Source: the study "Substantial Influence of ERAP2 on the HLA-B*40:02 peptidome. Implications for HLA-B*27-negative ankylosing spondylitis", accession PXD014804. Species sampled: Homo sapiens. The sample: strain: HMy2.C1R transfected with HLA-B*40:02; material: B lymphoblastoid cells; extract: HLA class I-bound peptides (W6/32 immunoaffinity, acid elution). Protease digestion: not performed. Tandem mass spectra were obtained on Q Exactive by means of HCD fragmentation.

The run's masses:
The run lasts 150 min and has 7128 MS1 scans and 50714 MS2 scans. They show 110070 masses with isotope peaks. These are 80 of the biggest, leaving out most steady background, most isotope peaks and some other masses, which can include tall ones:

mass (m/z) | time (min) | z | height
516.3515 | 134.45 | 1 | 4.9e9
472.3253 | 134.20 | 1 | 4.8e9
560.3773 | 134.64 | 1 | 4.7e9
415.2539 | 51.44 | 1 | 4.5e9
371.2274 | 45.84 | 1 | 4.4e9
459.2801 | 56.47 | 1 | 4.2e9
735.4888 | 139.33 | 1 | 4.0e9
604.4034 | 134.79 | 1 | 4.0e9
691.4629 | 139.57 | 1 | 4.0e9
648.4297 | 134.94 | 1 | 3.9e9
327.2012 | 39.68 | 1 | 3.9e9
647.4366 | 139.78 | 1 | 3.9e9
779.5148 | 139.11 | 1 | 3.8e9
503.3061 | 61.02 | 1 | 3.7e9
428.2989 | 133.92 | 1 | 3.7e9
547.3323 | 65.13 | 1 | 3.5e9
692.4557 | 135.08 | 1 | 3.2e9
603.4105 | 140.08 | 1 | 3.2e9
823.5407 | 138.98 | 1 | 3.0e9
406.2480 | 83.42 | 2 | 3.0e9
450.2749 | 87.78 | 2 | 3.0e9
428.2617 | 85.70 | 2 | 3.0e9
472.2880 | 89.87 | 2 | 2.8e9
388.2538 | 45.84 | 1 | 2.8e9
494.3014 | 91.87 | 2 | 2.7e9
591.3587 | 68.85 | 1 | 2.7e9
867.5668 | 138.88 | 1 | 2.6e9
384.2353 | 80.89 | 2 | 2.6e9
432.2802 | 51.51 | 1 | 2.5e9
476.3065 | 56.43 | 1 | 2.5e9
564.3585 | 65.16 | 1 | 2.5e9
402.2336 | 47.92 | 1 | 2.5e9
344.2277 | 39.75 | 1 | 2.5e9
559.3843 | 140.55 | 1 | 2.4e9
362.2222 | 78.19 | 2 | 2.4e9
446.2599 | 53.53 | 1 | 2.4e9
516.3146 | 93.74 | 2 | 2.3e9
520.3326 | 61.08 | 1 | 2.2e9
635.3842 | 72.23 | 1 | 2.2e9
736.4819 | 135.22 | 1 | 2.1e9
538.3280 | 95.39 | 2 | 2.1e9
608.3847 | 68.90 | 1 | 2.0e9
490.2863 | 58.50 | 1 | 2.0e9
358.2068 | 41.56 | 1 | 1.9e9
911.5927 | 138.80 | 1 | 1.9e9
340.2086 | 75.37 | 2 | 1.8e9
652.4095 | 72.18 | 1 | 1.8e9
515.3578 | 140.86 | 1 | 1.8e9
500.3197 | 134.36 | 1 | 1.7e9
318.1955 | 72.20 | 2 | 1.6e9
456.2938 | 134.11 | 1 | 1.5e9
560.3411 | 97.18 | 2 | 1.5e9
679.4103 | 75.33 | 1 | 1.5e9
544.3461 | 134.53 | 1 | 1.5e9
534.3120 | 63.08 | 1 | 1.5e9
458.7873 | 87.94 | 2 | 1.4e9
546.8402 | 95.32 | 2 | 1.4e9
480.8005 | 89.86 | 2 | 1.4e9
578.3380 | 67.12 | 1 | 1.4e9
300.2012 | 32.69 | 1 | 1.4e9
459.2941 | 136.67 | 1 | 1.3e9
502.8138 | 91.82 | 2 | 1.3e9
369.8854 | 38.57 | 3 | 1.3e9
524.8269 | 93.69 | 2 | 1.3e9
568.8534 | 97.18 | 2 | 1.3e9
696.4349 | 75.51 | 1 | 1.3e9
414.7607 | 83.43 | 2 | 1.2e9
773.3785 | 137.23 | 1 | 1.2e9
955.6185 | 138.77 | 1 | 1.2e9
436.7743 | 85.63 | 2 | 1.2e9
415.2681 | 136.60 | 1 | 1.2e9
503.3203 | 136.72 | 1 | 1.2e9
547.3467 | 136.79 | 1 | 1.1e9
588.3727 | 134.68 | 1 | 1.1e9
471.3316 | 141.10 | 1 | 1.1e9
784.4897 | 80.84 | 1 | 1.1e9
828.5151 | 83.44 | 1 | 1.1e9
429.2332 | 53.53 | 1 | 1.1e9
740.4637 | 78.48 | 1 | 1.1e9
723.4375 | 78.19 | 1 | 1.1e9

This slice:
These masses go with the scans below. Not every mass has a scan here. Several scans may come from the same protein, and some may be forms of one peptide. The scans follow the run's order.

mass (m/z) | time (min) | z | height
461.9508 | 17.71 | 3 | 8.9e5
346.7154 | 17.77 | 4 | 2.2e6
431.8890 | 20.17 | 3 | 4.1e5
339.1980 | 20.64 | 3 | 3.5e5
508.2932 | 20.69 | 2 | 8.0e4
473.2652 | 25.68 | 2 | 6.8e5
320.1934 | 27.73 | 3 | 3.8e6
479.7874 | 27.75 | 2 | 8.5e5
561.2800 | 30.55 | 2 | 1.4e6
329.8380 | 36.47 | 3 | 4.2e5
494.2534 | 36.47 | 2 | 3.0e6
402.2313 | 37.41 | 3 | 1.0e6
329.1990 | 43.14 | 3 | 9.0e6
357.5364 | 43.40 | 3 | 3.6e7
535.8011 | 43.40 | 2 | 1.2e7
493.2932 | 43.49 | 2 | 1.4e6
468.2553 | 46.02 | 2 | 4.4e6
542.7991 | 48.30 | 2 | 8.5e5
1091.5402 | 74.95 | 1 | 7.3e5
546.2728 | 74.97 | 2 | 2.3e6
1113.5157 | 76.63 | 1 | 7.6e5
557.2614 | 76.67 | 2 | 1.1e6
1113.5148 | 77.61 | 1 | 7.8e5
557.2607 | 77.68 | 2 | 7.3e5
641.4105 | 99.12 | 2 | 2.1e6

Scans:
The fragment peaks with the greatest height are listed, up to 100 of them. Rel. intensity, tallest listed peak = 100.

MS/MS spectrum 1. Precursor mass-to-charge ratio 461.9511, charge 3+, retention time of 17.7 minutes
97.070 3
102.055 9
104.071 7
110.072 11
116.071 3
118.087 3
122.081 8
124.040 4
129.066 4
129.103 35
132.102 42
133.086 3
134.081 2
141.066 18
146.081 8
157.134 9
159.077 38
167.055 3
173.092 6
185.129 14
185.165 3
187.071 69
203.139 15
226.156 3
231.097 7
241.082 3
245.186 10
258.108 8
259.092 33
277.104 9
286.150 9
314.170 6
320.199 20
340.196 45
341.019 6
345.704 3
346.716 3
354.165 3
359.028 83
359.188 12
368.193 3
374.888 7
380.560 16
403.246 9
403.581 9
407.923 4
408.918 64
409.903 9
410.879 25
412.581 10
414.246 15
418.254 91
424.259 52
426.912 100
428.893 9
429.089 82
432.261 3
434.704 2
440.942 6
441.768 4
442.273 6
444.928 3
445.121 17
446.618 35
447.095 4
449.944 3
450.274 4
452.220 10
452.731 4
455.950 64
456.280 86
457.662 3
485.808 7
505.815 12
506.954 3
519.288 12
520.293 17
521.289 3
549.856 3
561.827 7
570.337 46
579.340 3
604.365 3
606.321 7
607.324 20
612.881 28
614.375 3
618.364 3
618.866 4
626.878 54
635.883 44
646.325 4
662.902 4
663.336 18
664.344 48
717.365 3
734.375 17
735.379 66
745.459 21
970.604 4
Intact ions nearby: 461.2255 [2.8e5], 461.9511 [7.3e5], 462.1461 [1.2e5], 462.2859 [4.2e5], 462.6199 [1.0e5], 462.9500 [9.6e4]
Possible sequences: {"REKPKSRKELI": 0.99}
From: Nucleolar protein 14 (NOP14, P78316)
Ions assigned: 132.102 y1 | 245.186 y2 | 745.459 y6 | 970.604 y8 | 485.808 y8++ | 549.856 y9++ | 614.375 y10++ | 286.150 b2 | 414.246 b3 | 320.199 b5++ | 441.768 b7++ | 505.815 b8++ | 570.337 b9++ | 626.878 b10++ | 561.827 b9-NH3++ | 618.364 b10-NH3++ | 455.950 precursor-H2O+++ | 456.280 precursor-NH3+++ | 102.055 imm(E) | 618.866 b10-NH3++ isotope

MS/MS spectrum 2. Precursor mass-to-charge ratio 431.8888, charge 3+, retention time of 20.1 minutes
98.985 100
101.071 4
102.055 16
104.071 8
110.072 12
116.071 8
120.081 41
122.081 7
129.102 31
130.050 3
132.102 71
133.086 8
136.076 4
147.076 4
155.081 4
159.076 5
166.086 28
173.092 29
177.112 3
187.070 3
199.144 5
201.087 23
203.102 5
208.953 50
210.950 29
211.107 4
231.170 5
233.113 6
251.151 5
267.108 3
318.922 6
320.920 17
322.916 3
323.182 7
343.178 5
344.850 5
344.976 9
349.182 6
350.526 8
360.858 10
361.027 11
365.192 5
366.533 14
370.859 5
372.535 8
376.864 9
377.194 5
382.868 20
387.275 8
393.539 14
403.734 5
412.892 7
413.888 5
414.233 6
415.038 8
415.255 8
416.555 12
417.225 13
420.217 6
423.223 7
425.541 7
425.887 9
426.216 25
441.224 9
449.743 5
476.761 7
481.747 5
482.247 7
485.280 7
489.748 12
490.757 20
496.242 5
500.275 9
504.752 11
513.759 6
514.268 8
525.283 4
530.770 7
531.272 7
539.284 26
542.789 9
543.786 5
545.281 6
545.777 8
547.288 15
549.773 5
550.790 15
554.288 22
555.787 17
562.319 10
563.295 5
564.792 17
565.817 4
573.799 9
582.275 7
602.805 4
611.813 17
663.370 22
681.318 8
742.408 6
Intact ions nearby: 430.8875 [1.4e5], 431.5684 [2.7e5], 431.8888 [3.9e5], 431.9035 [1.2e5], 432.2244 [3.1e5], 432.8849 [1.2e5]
Possible sequences: {"AERKQERETF": 0.99}
From: Transcriptional regulator ATRX (ATRX, P46100)
Ions assigned: 166.086 y1 | 681.318 y5 | 547.288 y8++ | 611.813 y9++ | 201.087 b2 | 485.280 b4 | 449.743 b7++ | 514.268 b8++ | 564.792 b9++ | 602.805 y9-H2O++ | 555.787 b9-H2O++ | 173.092 a2 | 425.887 precursor-H2O+++ | 426.216 precursor-NH3+++ | 101.071 imm(Q) | 102.055 imm(E) | 120.081 imm(F)

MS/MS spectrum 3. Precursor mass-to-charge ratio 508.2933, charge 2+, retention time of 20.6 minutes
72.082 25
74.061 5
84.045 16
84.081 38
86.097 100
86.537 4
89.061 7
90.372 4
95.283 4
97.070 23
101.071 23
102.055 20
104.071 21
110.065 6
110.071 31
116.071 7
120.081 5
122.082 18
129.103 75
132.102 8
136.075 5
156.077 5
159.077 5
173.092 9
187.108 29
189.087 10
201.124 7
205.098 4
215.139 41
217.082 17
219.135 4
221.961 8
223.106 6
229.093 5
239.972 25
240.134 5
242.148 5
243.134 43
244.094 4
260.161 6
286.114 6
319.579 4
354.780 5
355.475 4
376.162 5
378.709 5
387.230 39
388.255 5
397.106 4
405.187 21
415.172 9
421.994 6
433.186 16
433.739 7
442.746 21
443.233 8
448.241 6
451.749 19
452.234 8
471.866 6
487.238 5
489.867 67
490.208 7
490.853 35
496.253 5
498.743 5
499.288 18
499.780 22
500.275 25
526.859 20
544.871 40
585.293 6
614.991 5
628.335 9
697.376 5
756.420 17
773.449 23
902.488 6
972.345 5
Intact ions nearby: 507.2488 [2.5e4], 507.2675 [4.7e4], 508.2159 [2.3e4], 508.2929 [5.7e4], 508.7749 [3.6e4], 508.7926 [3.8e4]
Possible sequences: {"LEKQEKQL": 0.98}
From: Charged multivesicular body protein 2b (CHMP2B, Q9UQN3)
Ions assigned: 132.102 y1 | 260.161 y2 | 388.255 y3 | 773.449 y6 | 387.230 y6++ | 902.488 y7 | 451.749 y7++ | 243.134 b2 | 499.288 b4 | 628.335 b5 | 756.420 b6 | 378.709 b6++ | 442.746 b7++ | 242.148 y2-H2O | 500.275 y4-NH3 | 443.233 y7-NH3++ | 433.739 b7-H2O++ | 215.139 a2 | 499.780 precursor-NH3++ | 84.045 imm(E-H2O) | 84.081 imm(K-NH3) | 86.097 imm(L/I) | 101.071 imm(Q) | 102.055 imm(E)

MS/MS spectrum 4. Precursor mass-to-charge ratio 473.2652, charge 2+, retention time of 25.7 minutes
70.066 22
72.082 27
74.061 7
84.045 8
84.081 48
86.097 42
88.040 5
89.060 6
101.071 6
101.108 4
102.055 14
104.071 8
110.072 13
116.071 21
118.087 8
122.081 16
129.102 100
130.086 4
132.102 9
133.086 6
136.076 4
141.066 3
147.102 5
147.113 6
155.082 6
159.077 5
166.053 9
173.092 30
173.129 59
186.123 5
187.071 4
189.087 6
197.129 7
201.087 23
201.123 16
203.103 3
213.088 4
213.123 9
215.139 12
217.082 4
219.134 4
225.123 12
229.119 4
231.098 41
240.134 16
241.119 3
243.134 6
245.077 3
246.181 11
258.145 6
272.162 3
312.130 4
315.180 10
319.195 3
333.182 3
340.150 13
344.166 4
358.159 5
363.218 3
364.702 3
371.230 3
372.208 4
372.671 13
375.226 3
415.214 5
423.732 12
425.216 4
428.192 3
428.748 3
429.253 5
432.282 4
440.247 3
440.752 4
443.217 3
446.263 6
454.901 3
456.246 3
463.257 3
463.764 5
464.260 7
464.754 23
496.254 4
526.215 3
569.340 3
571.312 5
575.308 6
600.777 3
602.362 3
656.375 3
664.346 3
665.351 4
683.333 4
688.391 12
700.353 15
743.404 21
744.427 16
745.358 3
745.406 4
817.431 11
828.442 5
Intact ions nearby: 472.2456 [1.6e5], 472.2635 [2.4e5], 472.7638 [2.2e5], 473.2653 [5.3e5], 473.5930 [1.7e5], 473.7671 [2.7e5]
Possible sequences: {"KEIEAEKV": 0.99}
From: Golgin subfamily B member 1 (GOLGB1, Q14789)
Ions assigned: 118.087 y1 | 246.181 y2 | 375.226 y3 | 446.263 y4 | 575.308 y5 | 688.391 y6 | 817.431 y7 | 258.145 b2 | 371.230 b3 | 571.312 b5 | 700.353 b6 | 828.442 b7 | 240.134 b2-H2O | 241.119 b2-NH3 | 683.333 b6-NH3 | 101.108 a1 | 464.260 precursor-H2O++ | 464.754 precursor-NH3++ | 443.217 EIEA internal | 72.082 imm(V) | 84.045 imm(E-H2O) | 84.081 imm(K-NH3) | 86.097 imm(L/I) | 102.055 imm(E)

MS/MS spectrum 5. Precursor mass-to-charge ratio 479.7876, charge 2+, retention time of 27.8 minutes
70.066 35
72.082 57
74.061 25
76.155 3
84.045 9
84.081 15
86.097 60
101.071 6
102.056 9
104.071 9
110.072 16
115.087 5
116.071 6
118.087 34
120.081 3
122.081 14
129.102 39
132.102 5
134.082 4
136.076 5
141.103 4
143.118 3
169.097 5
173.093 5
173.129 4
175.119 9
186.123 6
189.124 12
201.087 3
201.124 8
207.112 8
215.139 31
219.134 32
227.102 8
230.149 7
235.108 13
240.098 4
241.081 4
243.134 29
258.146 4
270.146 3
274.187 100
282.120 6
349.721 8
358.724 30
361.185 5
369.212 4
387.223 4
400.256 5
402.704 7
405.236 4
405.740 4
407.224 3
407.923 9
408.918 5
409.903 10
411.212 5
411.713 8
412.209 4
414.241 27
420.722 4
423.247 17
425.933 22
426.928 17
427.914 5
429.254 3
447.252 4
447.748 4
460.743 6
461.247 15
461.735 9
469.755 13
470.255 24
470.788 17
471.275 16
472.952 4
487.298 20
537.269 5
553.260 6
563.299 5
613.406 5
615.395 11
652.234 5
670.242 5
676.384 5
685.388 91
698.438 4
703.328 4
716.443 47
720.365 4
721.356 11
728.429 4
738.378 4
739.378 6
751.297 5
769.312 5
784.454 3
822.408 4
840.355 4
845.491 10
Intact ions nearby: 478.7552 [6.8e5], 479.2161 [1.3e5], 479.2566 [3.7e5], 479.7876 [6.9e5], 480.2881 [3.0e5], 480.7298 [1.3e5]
Possible sequences: {"IETKGRAAL": 0.99}
From: Nucleolar protein 14 (NOP14, P78316)
Ions assigned: 132.102 y1 | 487.298 y5 | 615.395 y6 | 716.443 y7 | 358.724 y7++ | 845.491 y8 | 423.247 y8++ | 243.134 b2 | 414.241 b8++ | 698.438 y7-H2O | 349.721 y7-H2O++ | 405.236 b8-H2O++ | 215.139 a2 | 470.788 precursor-H2O++ | 471.275 precursor-NH3++ | 74.061 imm(T) | 84.045 imm(E-H2O) | 84.081 imm(K-NH3) | 86.097 imm(L/I) | 102.056 imm(E)

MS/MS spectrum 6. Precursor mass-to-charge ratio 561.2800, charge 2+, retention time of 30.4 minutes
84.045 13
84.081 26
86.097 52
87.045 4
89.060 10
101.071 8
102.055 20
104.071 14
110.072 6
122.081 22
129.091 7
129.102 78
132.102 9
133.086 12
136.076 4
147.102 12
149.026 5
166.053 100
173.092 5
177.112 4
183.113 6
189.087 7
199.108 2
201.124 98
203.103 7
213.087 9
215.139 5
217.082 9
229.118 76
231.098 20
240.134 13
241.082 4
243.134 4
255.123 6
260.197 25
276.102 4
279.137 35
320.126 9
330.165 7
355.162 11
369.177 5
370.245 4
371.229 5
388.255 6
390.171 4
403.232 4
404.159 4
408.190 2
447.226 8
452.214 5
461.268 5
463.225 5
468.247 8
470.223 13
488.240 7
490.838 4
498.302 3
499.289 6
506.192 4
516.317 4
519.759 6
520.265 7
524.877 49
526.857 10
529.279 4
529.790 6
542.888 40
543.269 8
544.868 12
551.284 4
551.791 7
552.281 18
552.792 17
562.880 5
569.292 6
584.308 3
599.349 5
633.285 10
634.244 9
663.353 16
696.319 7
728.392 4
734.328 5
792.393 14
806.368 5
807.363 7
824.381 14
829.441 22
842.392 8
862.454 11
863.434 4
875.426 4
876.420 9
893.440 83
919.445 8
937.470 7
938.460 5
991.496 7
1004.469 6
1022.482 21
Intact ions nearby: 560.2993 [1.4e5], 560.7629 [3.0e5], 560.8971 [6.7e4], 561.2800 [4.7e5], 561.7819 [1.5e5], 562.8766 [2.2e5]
Possible sequences: {"VETEM[+15.9949]QQKL": 0.99}
From: Golgin subfamily B member 1 (GOLGB1, Q14789)
Ions assigned: 132.102 y1 | 260.197 y2 | 388.255 y3 | 516.317 y4 | 663.353 y5 | 792.393 y6 | 893.440 y7 | 447.226 y7++ | 1022.482 y8 | 229.118 b2 | 330.165 b3 | 370.245 y3-H2O | 371.229 y3-NH3 | 498.302 y4-H2O | 499.289 y4-NH3 | 599.349 y5-CH4SO | 728.392 y6-CH4SO | 829.441 y7-CH4SO | 875.426 y7-H2O | 876.420 y7-NH3 | 1004.469 y8-H2O | 201.124 a2 | 529.279 precursor-CH4SO++ | 404.159 M[+15.9949]QQ internal | 506.192 TEM[+15.9949]Q internal | 84.045 imm(E-H2O) | 84.081 imm(K-NH3) | 86.097 imm(L/I) | 101.071 imm(Q) | 102.055 imm(E)

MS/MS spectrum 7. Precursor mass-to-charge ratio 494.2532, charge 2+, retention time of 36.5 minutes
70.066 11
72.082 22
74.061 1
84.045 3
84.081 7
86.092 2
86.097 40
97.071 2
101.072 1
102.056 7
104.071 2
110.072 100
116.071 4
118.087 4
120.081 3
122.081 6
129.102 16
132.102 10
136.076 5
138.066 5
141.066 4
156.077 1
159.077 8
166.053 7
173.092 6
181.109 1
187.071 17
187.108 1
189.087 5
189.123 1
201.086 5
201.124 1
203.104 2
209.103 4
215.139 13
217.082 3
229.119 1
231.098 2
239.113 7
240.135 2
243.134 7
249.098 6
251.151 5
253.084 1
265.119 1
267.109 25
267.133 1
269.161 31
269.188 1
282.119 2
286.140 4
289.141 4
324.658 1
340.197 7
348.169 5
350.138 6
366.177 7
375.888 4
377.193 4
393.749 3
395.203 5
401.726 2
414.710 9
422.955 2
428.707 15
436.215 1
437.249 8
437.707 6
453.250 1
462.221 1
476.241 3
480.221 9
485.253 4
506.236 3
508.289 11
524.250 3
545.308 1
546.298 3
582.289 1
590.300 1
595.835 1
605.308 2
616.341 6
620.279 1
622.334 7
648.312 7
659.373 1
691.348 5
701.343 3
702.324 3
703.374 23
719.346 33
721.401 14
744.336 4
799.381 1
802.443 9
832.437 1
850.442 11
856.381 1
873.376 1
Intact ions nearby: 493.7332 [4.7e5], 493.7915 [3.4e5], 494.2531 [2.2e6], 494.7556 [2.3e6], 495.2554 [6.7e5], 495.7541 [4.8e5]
Possible sequences: {"HEVNPAAHL": 0.99}
From: Tumor necrosis factor ligand superfamily member 14 (TNFSF14, O43557)
Ions assigned: 132.102 y1 | 269.161 y2 | 340.197 y3 | 508.289 y5 | 622.334 y6 | 721.401 y7 | 850.442 y8 | 267.109 b2 | 366.177 b3 | 480.221 b4 | 289.141 b5++ | 648.312 b6 | 324.658 b6++ | 719.346 b7 | 428.707 b8++ | 251.151 y2-H2O | 605.308 y6-NH3 | 832.437 y8-H2O | 249.098 b2-H2O | 348.169 b3-H2O | 701.343 b7-H2O | 702.324 b7-NH3 | 239.113 a2 | 691.348 a7 | 485.253 precursor-H2O++ | 181.109 AH-CO internal | 201.124 EV-CO internal | 209.103 AH internal | 229.119 EV internal | 240.135 PAA internal | 377.193 PAAH internal | 70.066 imm(P) | 72.082 imm(V) | 84.045 imm(E-H2O) | 86.097 imm(L/I) | 102.056 imm(E) | 110.072 imm(H)

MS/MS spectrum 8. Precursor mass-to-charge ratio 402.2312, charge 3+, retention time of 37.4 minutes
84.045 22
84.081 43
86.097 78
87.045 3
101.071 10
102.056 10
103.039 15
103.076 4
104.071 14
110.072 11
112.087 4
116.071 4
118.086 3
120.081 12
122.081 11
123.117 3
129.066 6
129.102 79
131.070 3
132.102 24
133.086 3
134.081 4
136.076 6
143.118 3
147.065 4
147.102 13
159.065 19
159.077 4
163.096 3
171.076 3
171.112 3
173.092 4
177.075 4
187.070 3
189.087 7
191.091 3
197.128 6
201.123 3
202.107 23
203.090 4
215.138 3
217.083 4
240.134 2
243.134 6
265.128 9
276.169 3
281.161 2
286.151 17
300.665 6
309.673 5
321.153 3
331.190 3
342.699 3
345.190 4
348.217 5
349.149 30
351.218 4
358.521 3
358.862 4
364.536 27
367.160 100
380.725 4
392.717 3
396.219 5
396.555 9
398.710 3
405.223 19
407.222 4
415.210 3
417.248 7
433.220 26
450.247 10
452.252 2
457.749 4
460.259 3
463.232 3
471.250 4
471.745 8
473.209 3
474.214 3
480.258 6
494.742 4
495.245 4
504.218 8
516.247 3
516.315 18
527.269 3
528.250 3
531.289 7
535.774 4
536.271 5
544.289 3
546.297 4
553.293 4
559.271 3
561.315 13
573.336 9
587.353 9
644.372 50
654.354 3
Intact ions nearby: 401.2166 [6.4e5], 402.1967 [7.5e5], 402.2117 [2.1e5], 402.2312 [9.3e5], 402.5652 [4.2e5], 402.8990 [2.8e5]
Possible sequences: {"REFKGAVREI": 0.99}
From: Nucleolar protein 14 (NOP14, P78316)
Ions assigned: 132.102 y1 | 417.248 y3 | 516.315 y4 | 587.353 y5 | 644.372 y6 | 286.151 b2 | 433.220 b3 | 561.315 b4 | 281.161 b4++ | 309.673 b5++ | 345.190 b6++ | 243.134 y2-H2O | 415.210 b3-H2O | 544.289 b4-NH3 | 300.665 b5-H2O++ | 405.223 a3 | 396.555 precursor-NH3+++ | 84.045 imm(E-H2O) | 84.081 imm(K-NH3) | 86.097 imm(L/I) | 102.056 imm(E) | 112.087 imm(R-NH3) | 120.081 imm(F)

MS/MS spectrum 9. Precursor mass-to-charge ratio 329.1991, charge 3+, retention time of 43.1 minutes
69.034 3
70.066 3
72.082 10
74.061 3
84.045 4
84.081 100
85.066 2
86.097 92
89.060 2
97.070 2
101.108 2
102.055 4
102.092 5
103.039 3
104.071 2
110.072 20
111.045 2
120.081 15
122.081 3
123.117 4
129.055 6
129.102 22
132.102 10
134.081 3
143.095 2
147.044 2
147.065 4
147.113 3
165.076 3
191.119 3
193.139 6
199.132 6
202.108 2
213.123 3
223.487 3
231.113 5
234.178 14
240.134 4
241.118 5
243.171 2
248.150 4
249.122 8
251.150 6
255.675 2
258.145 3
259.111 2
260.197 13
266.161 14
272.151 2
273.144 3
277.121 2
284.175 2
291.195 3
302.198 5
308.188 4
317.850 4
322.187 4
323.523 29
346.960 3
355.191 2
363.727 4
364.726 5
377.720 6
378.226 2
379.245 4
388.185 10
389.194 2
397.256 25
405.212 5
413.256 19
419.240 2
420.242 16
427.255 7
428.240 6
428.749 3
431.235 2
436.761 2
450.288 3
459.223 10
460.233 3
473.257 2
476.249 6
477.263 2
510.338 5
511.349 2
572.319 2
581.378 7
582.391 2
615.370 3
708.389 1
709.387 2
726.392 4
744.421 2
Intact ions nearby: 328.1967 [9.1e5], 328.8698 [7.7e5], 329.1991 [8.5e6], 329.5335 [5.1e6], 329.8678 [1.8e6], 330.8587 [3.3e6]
Possible sequences: {"KEFALHKL": 0.99}
From: 26S proteasome non-ATPase regulatory subunit 1 (PSMD1, Q99460)
Ions assigned: 132.102 y1 | 260.197 y2 | 397.256 y3 | 199.132 y3++ | 510.338 y4 | 255.675 y4++ | 581.378 y5 | 291.195 y5++ | 364.726 y6++ | 258.145 b2 | 405.212 b3 | 476.249 b4 | 726.392 b6 | 243.171 y2-NH3 | 379.245 y3-H2O | 420.242 y7-H2O++ | 240.134 b2-H2O | 241.118 b2-NH3 | 388.185 b3-NH3 | 459.223 b4-NH3 | 708.389 b6-H2O | 355.191 b6-NH3++ | 419.240 b7-NH3++ | 101.108 a1 | 323.523 precursor-NH3+++ | 249.122 EF-CO internal | 251.150 LH internal | 266.161 HK internal | 277.121 EF internal | 322.187 ALH internal | 84.045 imm(E-H2O) | 84.081 imm(K-NH3) | 86.097 imm(L/I) | 102.055 imm(E) | 110.072 imm(H) | 120.081 imm(F)

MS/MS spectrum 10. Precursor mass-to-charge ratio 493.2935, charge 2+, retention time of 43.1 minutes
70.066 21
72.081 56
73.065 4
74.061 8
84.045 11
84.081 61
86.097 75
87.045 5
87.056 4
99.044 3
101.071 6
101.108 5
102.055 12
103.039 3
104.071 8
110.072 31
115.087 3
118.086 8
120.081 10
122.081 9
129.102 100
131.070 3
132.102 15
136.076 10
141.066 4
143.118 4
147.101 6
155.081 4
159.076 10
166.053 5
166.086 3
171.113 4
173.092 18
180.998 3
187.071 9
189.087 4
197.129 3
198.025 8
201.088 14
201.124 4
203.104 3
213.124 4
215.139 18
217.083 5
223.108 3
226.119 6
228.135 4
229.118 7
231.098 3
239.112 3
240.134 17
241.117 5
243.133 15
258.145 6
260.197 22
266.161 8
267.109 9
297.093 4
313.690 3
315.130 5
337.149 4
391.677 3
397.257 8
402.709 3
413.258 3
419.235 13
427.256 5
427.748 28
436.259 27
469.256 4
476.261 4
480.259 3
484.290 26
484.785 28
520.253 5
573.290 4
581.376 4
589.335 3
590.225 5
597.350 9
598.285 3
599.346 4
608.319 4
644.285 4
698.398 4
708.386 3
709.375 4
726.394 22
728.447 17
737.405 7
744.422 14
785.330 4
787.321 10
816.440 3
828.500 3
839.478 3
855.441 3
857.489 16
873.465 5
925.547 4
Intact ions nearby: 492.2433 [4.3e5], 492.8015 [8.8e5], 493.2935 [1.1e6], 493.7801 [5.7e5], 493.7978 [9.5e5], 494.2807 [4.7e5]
Same neutral mass as scan 9, in a different charge state and at about the same time. Shared peaks include that scan's b2, b6, y1, y2, y3 and y5.
Possible sequences: {"KEFALHKL": 0.99}
From: 26S proteasome non-ATPase regulatory subunit 1 (PSMD1, Q99460)
Ions assigned: 132.102 y1 | 260.197 y2 | 397.257 y3 | 581.376 y5 | 728.447 y6 | 857.489 y7 | 258.145 b2 | 589.335 b5 | 726.394 b6 | 427.748 b7++ | 839.478 y7-H2O | 240.134 b2-H2O | 241.117 b2-NH3 | 708.386 b6-H2O | 419.235 b7-NH3++ | 101.108 a1 | 698.398 a6 | 484.290 precursor-H2O++ | 484.785 precursor-NH3++ | 469.256 FALH internal | 84.045 imm(E-H2O) | 84.081 imm(K-NH3) | 86.097 imm(L/I) | 102.055 imm(E) | 110.072 imm(H) | 120.081 imm(F)

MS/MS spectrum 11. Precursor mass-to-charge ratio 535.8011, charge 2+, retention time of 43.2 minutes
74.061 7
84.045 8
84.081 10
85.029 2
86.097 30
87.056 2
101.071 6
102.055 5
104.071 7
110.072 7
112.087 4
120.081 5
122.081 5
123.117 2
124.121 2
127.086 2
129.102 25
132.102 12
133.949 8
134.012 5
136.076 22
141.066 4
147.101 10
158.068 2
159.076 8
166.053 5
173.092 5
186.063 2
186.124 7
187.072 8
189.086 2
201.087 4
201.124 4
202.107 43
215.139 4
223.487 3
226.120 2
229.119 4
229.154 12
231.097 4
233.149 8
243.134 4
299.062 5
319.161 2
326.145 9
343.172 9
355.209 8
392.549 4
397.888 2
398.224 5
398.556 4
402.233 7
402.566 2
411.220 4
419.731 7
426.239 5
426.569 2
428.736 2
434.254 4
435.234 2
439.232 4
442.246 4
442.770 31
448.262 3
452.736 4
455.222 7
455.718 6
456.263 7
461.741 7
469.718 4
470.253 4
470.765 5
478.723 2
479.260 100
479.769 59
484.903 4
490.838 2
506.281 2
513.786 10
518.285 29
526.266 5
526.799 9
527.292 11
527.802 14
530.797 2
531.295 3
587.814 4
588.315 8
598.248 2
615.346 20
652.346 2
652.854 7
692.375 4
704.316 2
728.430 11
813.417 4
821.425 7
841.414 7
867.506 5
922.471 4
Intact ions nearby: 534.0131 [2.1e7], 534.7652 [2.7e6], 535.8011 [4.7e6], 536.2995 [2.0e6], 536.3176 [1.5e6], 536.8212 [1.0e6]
Possible sequences: {"GERLPRETL": 0.99}
From: Trafficking protein particle complex subunit 6A (TRAPPC6A, O75865)
Ions assigned: 132.102 y1 | 233.149 y2 | 615.346 y5 | 728.430 y6 | 442.770 y7++ | 187.072 b2 | 343.172 b3 | 456.263 b4 | 355.209 b6++ | 419.731 b7++ | 470.253 b8++ | 215.139 y2-H2O | 867.506 y7-NH3 | 434.254 y7-NH3++ | 326.145 b3-NH3 | 439.232 b4-NH3 | 692.375 b6-NH3 | 821.425 b7-NH3 | 411.220 b7-NH3++ | 922.471 b8-NH3 | 461.741 b8-NH3++ | 159.076 a2 | 526.799 precursor-H2O++ | 527.292 precursor-NH3++ | 74.061 imm(T) | 84.045 imm(E-H2O) | 86.097 imm(L/I) | 102.055 imm(E) | 112.087 imm(R-NH3)

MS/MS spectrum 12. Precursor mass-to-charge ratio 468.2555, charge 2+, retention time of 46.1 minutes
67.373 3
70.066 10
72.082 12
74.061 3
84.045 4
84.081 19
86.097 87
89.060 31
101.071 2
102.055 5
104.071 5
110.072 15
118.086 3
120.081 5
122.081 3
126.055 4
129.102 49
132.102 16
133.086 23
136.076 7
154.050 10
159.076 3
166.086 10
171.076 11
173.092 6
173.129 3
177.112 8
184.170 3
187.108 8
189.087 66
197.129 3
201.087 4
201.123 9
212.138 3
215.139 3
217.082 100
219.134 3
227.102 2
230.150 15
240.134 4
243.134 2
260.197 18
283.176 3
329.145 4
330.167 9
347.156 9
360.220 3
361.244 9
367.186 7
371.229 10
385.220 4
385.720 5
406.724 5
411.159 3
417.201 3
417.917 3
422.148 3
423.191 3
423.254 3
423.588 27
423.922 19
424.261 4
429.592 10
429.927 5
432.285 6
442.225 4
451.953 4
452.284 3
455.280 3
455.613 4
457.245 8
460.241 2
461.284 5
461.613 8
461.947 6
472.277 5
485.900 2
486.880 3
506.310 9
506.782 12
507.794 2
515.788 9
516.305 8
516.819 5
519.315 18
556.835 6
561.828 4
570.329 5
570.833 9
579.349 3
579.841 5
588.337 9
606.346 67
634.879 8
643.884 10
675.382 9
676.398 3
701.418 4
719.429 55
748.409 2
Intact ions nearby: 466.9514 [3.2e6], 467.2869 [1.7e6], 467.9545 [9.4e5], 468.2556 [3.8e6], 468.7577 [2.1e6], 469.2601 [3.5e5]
Possible sequences: {"SEISSATKL": 0.99}
From: Transcriptional regulator ATRX (ATRX, P46100)
Ions assigned: 132.102 y1 | 260.197 y2 | 361.244 y3 | 432.285 y4 | 519.315 y5 | 606.346 y6 | 719.429 y7 | 360.220 y7++ | 217.082 b2 | 330.167 b3 | 417.201 b4 | 588.337 y6-H2O | 701.418 y7-H2O | 189.087 a2 | 159.076 SA internal | 173.092 AT internal | 173.129 IS-CO internal | 201.123 IS internal | 212.138 TK-H2O internal | 215.139 EI-CO internal | 230.150 TK internal | 243.134 EI internal | 347.156 SSAT internal | 74.061 imm(T) | 84.045 imm(E-H2O) | 84.081 imm(K-NH3) | 86.097 imm(L/I) | 102.055 imm(E)

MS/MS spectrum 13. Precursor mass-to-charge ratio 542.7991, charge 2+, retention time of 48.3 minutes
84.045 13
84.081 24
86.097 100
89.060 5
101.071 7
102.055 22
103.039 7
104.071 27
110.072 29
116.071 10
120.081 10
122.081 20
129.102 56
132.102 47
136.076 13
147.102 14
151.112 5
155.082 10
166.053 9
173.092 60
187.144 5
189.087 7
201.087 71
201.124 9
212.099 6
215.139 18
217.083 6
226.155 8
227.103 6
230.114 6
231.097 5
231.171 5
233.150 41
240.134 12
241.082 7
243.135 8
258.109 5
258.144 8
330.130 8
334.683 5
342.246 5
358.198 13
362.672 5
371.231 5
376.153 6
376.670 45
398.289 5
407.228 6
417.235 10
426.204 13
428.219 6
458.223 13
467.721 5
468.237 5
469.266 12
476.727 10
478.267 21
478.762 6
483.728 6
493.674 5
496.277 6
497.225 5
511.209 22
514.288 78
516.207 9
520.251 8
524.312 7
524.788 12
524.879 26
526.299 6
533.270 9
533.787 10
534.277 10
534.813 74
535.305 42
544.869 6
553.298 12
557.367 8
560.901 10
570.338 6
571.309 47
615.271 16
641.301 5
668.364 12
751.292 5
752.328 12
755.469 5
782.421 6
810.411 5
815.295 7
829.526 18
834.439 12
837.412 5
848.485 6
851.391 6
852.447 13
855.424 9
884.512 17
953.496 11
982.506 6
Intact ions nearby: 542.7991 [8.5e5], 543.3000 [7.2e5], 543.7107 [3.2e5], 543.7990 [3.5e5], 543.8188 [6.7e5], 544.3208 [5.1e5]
Possible sequences: {"AEEKIPPSTL": 0.99}
From: Sterol regulatory element-binding protein 2 (SREBF2, Q12772)
Ions assigned: 132.102 y1 | 233.150 y2 | 417.235 y4 | 514.288 y5 | 755.469 y7 | 884.512 y8 | 201.087 b2 | 330.130 b3 | 458.223 b4 | 571.309 b5 | 668.364 b6 | 334.683 b6++ | 852.447 b8 | 953.496 b9 | 215.139 y2-H2O | 496.277 y5-H2O | 553.298 b5-H2O | 834.439 b8-H2O | 173.092 a2 | 189.087 ST internal | 240.134 EK-H2O internal | 258.144 EK internal | 371.231 EKI internal | 84.045 imm(E-H2O) | 84.081 imm(K-NH3) | 86.097 imm(L/I) | 102.055 imm(E)

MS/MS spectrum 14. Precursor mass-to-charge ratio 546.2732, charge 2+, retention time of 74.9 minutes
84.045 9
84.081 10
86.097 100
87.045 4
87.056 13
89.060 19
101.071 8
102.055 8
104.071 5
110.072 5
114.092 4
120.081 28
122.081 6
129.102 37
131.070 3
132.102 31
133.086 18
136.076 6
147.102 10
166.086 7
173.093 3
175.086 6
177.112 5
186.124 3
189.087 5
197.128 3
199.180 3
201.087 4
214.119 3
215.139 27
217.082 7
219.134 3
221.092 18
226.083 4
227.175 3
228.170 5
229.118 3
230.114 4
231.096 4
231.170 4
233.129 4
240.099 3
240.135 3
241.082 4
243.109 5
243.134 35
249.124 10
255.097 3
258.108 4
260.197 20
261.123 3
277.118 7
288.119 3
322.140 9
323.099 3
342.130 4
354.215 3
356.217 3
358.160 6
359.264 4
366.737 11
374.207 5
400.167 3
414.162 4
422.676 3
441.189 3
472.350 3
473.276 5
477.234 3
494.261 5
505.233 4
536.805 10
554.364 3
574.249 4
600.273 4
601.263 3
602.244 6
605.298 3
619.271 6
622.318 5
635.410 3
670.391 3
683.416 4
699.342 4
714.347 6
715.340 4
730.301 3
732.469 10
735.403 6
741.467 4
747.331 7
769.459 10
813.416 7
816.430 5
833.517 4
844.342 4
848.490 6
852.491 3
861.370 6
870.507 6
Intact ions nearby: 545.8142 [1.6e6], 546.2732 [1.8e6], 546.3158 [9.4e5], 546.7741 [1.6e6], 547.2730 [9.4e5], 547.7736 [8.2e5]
Possible sequences: {"IEDFNQNVL": 0.99}
From: Sterol regulatory element-binding protein 2 (SREBF2, Q12772)
Ions assigned: 132.102 y1 | 231.170 y2 | 473.276 y4 | 243.134 b2 | 358.160 b3 | 505.233 b4 | 619.271 b5 | 747.331 b6 | 861.370 b7 | 114.092 y1-H2O | 601.263 b5-H2O | 602.244 b5-NH3 | 730.301 b6-NH3 | 844.342 b7-NH3 | 215.139 a2 | 477.234 a4 | 84.045 imm(E-H2O) | 86.097 imm(L/I) | 87.056 imm(N) | 101.071 imm(Q) | 102.055 imm(E) | 120.081 imm(F)

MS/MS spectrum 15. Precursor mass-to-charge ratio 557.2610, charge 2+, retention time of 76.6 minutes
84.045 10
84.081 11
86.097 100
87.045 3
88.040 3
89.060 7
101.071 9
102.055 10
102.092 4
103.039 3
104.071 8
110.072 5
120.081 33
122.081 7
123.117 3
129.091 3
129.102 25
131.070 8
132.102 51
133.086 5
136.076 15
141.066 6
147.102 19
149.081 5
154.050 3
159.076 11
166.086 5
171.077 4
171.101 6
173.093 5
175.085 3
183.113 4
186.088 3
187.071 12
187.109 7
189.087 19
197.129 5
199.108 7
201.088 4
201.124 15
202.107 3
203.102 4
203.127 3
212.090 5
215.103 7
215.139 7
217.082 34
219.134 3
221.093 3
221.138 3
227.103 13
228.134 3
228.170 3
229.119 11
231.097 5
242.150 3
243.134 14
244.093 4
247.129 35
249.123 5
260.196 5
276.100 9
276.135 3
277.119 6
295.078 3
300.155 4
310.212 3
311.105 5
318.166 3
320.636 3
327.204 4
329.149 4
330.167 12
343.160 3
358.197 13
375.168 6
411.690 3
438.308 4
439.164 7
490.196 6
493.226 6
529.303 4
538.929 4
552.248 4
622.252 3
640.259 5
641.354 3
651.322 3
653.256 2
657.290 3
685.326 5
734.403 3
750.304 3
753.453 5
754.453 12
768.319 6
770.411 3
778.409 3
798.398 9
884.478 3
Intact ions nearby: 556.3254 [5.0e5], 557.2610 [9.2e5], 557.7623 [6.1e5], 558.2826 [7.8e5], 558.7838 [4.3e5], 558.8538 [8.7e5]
Possible sequences: {"SELYM[+15.9949]QVDL": 0.99}
From: Protein UXT (UXT, Q9UBK9)
Ions assigned: 132.102 y1 | 247.129 y2 | 217.082 b2 | 330.167 b3 | 493.226 b4 | 640.259 b5 | 768.319 b6 | 229.119 y2-H2O | 622.252 b5-H2O | 750.304 b6-H2O | 189.087 a2 | 343.160 QVD internal | 375.168 M[+15.9949]QV internal | 439.164 YM[+15.9949]Q internal | 490.196 M[+15.9949]QVD internal | 552.248 LYM[+15.9949]Q internal | 84.045 imm(E-H2O) | 86.097 imm(L/I) | 88.040 imm(D) | 101.071 imm(Q) | 102.055 imm(E) | 136.076 imm(Y)

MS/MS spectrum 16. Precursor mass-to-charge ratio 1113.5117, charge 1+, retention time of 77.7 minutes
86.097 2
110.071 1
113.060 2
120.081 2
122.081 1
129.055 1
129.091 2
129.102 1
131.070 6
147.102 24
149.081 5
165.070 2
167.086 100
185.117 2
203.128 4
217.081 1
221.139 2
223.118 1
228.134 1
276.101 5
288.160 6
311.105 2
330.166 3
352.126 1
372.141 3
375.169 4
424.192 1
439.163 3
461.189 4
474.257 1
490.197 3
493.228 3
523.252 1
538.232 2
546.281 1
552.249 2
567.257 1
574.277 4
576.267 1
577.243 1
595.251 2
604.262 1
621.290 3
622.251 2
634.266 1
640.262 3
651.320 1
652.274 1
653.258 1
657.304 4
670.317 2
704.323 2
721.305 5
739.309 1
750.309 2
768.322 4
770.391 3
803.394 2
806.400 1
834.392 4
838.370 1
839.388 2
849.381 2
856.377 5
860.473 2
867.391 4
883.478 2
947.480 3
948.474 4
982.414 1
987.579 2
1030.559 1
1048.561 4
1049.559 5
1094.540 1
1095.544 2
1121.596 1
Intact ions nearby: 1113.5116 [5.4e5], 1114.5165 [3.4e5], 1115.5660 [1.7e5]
The same neutral mass as scan 15, at another charge. Recurring here: that scan's b2, b3, b4, b5 and b6.
Possible sequences: {"SELYM[+15.9949]QVDL": 0.90}
From: Protein UXT (UXT, Q9UBK9)
Ions assigned: 474.257 y4 | 621.290 y5 | 217.081 b2 | 330.166 b3 | 493.228 b4 | 640.262 b5 | 768.322 b6 | 867.391 b7 | 982.414 b8 | 604.262 y5-NH3 | 576.267 b5-CH4SO | 622.251 b5-H2O | 704.323 b6-CH4SO | 750.309 b6-H2O | 803.394 b7-CH4SO | 849.381 b7-H2O | 86.097 imm(L/I)

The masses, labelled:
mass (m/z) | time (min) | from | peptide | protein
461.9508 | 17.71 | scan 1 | REKPKSRKELI | NOP14
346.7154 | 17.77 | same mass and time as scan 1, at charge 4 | REKPKSRKELI | NOP14
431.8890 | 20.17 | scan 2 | AERKQERETF | ATRX
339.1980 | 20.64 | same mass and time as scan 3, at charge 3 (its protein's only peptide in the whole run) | LEKQEKQL | CHMP2B (rests on one peptide)
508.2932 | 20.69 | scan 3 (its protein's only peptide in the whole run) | LEKQEKQL | CHMP2B (rests on one peptide)
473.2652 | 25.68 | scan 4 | KEIEAEKV | GOLGB1
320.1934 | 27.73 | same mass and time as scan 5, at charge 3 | IETKGRAAL | NOP14
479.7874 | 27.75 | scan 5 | IETKGRAAL | NOP14
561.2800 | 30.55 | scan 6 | VETEM[+15.9949]QQKL | GOLGB1
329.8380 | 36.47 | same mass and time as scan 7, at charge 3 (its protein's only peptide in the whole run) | HEVNPAAHL | TNFSF14 (rests on one peptide)
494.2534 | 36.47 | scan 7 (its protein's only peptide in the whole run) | HEVNPAAHL | TNFSF14 (rests on one peptide)
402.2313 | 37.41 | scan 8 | REFKGAVREI | NOP14
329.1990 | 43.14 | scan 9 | KEFALHKL | PSMD1
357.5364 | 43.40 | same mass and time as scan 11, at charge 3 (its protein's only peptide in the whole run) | GERLPRETL | TRAPPC6A (rests on one peptide)
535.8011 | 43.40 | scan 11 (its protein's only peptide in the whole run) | GERLPRETL | TRAPPC6A (rests on one peptide)
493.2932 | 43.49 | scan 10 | KEFALHKL | PSMD1
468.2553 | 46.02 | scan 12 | SEISSATKL | ATRX
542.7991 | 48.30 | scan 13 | AEEKIPPSTL | SREBF2
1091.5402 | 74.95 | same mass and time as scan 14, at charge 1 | IEDFNQNVL | SREBF2
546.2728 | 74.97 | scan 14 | IEDFNQNVL | SREBF2
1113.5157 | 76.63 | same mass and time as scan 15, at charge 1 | SELYM[+15.9949]QVDL | UXT
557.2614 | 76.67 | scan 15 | SELYM[+15.9949]QVDL | UXT
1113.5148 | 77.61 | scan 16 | SELYM[+15.9949]QVDL | UXT
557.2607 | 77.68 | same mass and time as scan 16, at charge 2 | SELYM[+15.9949]QVDL | UXT
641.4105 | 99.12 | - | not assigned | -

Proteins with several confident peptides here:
- Scans 1, 5 and 8: 3 peptides of Nucleolar protein 14 (NOP14, P78316). These scans cover residues 183-193, 532-540 and 798-807 of its 857 residues.
- Scans 2 and 12: 2 peptides of Transcriptional regulator ATRX (ATRX, P46100). These scans cover residues 381-389 and 879-888 of its 2492 residues.
- Scans 4 and 6: 2 peptides of Golgin subfamily B member 1 (GOLGB1, Q14789). These scans cover residues 246-254 and 1312-1319 of its 3259 residues.
- Scans 13 and 14: 2 peptides of Sterol regulatory element-binding protein 2 (SREBF2, Q12772). These scans cover residues 421-429 and 704-713 of its 1141 residues.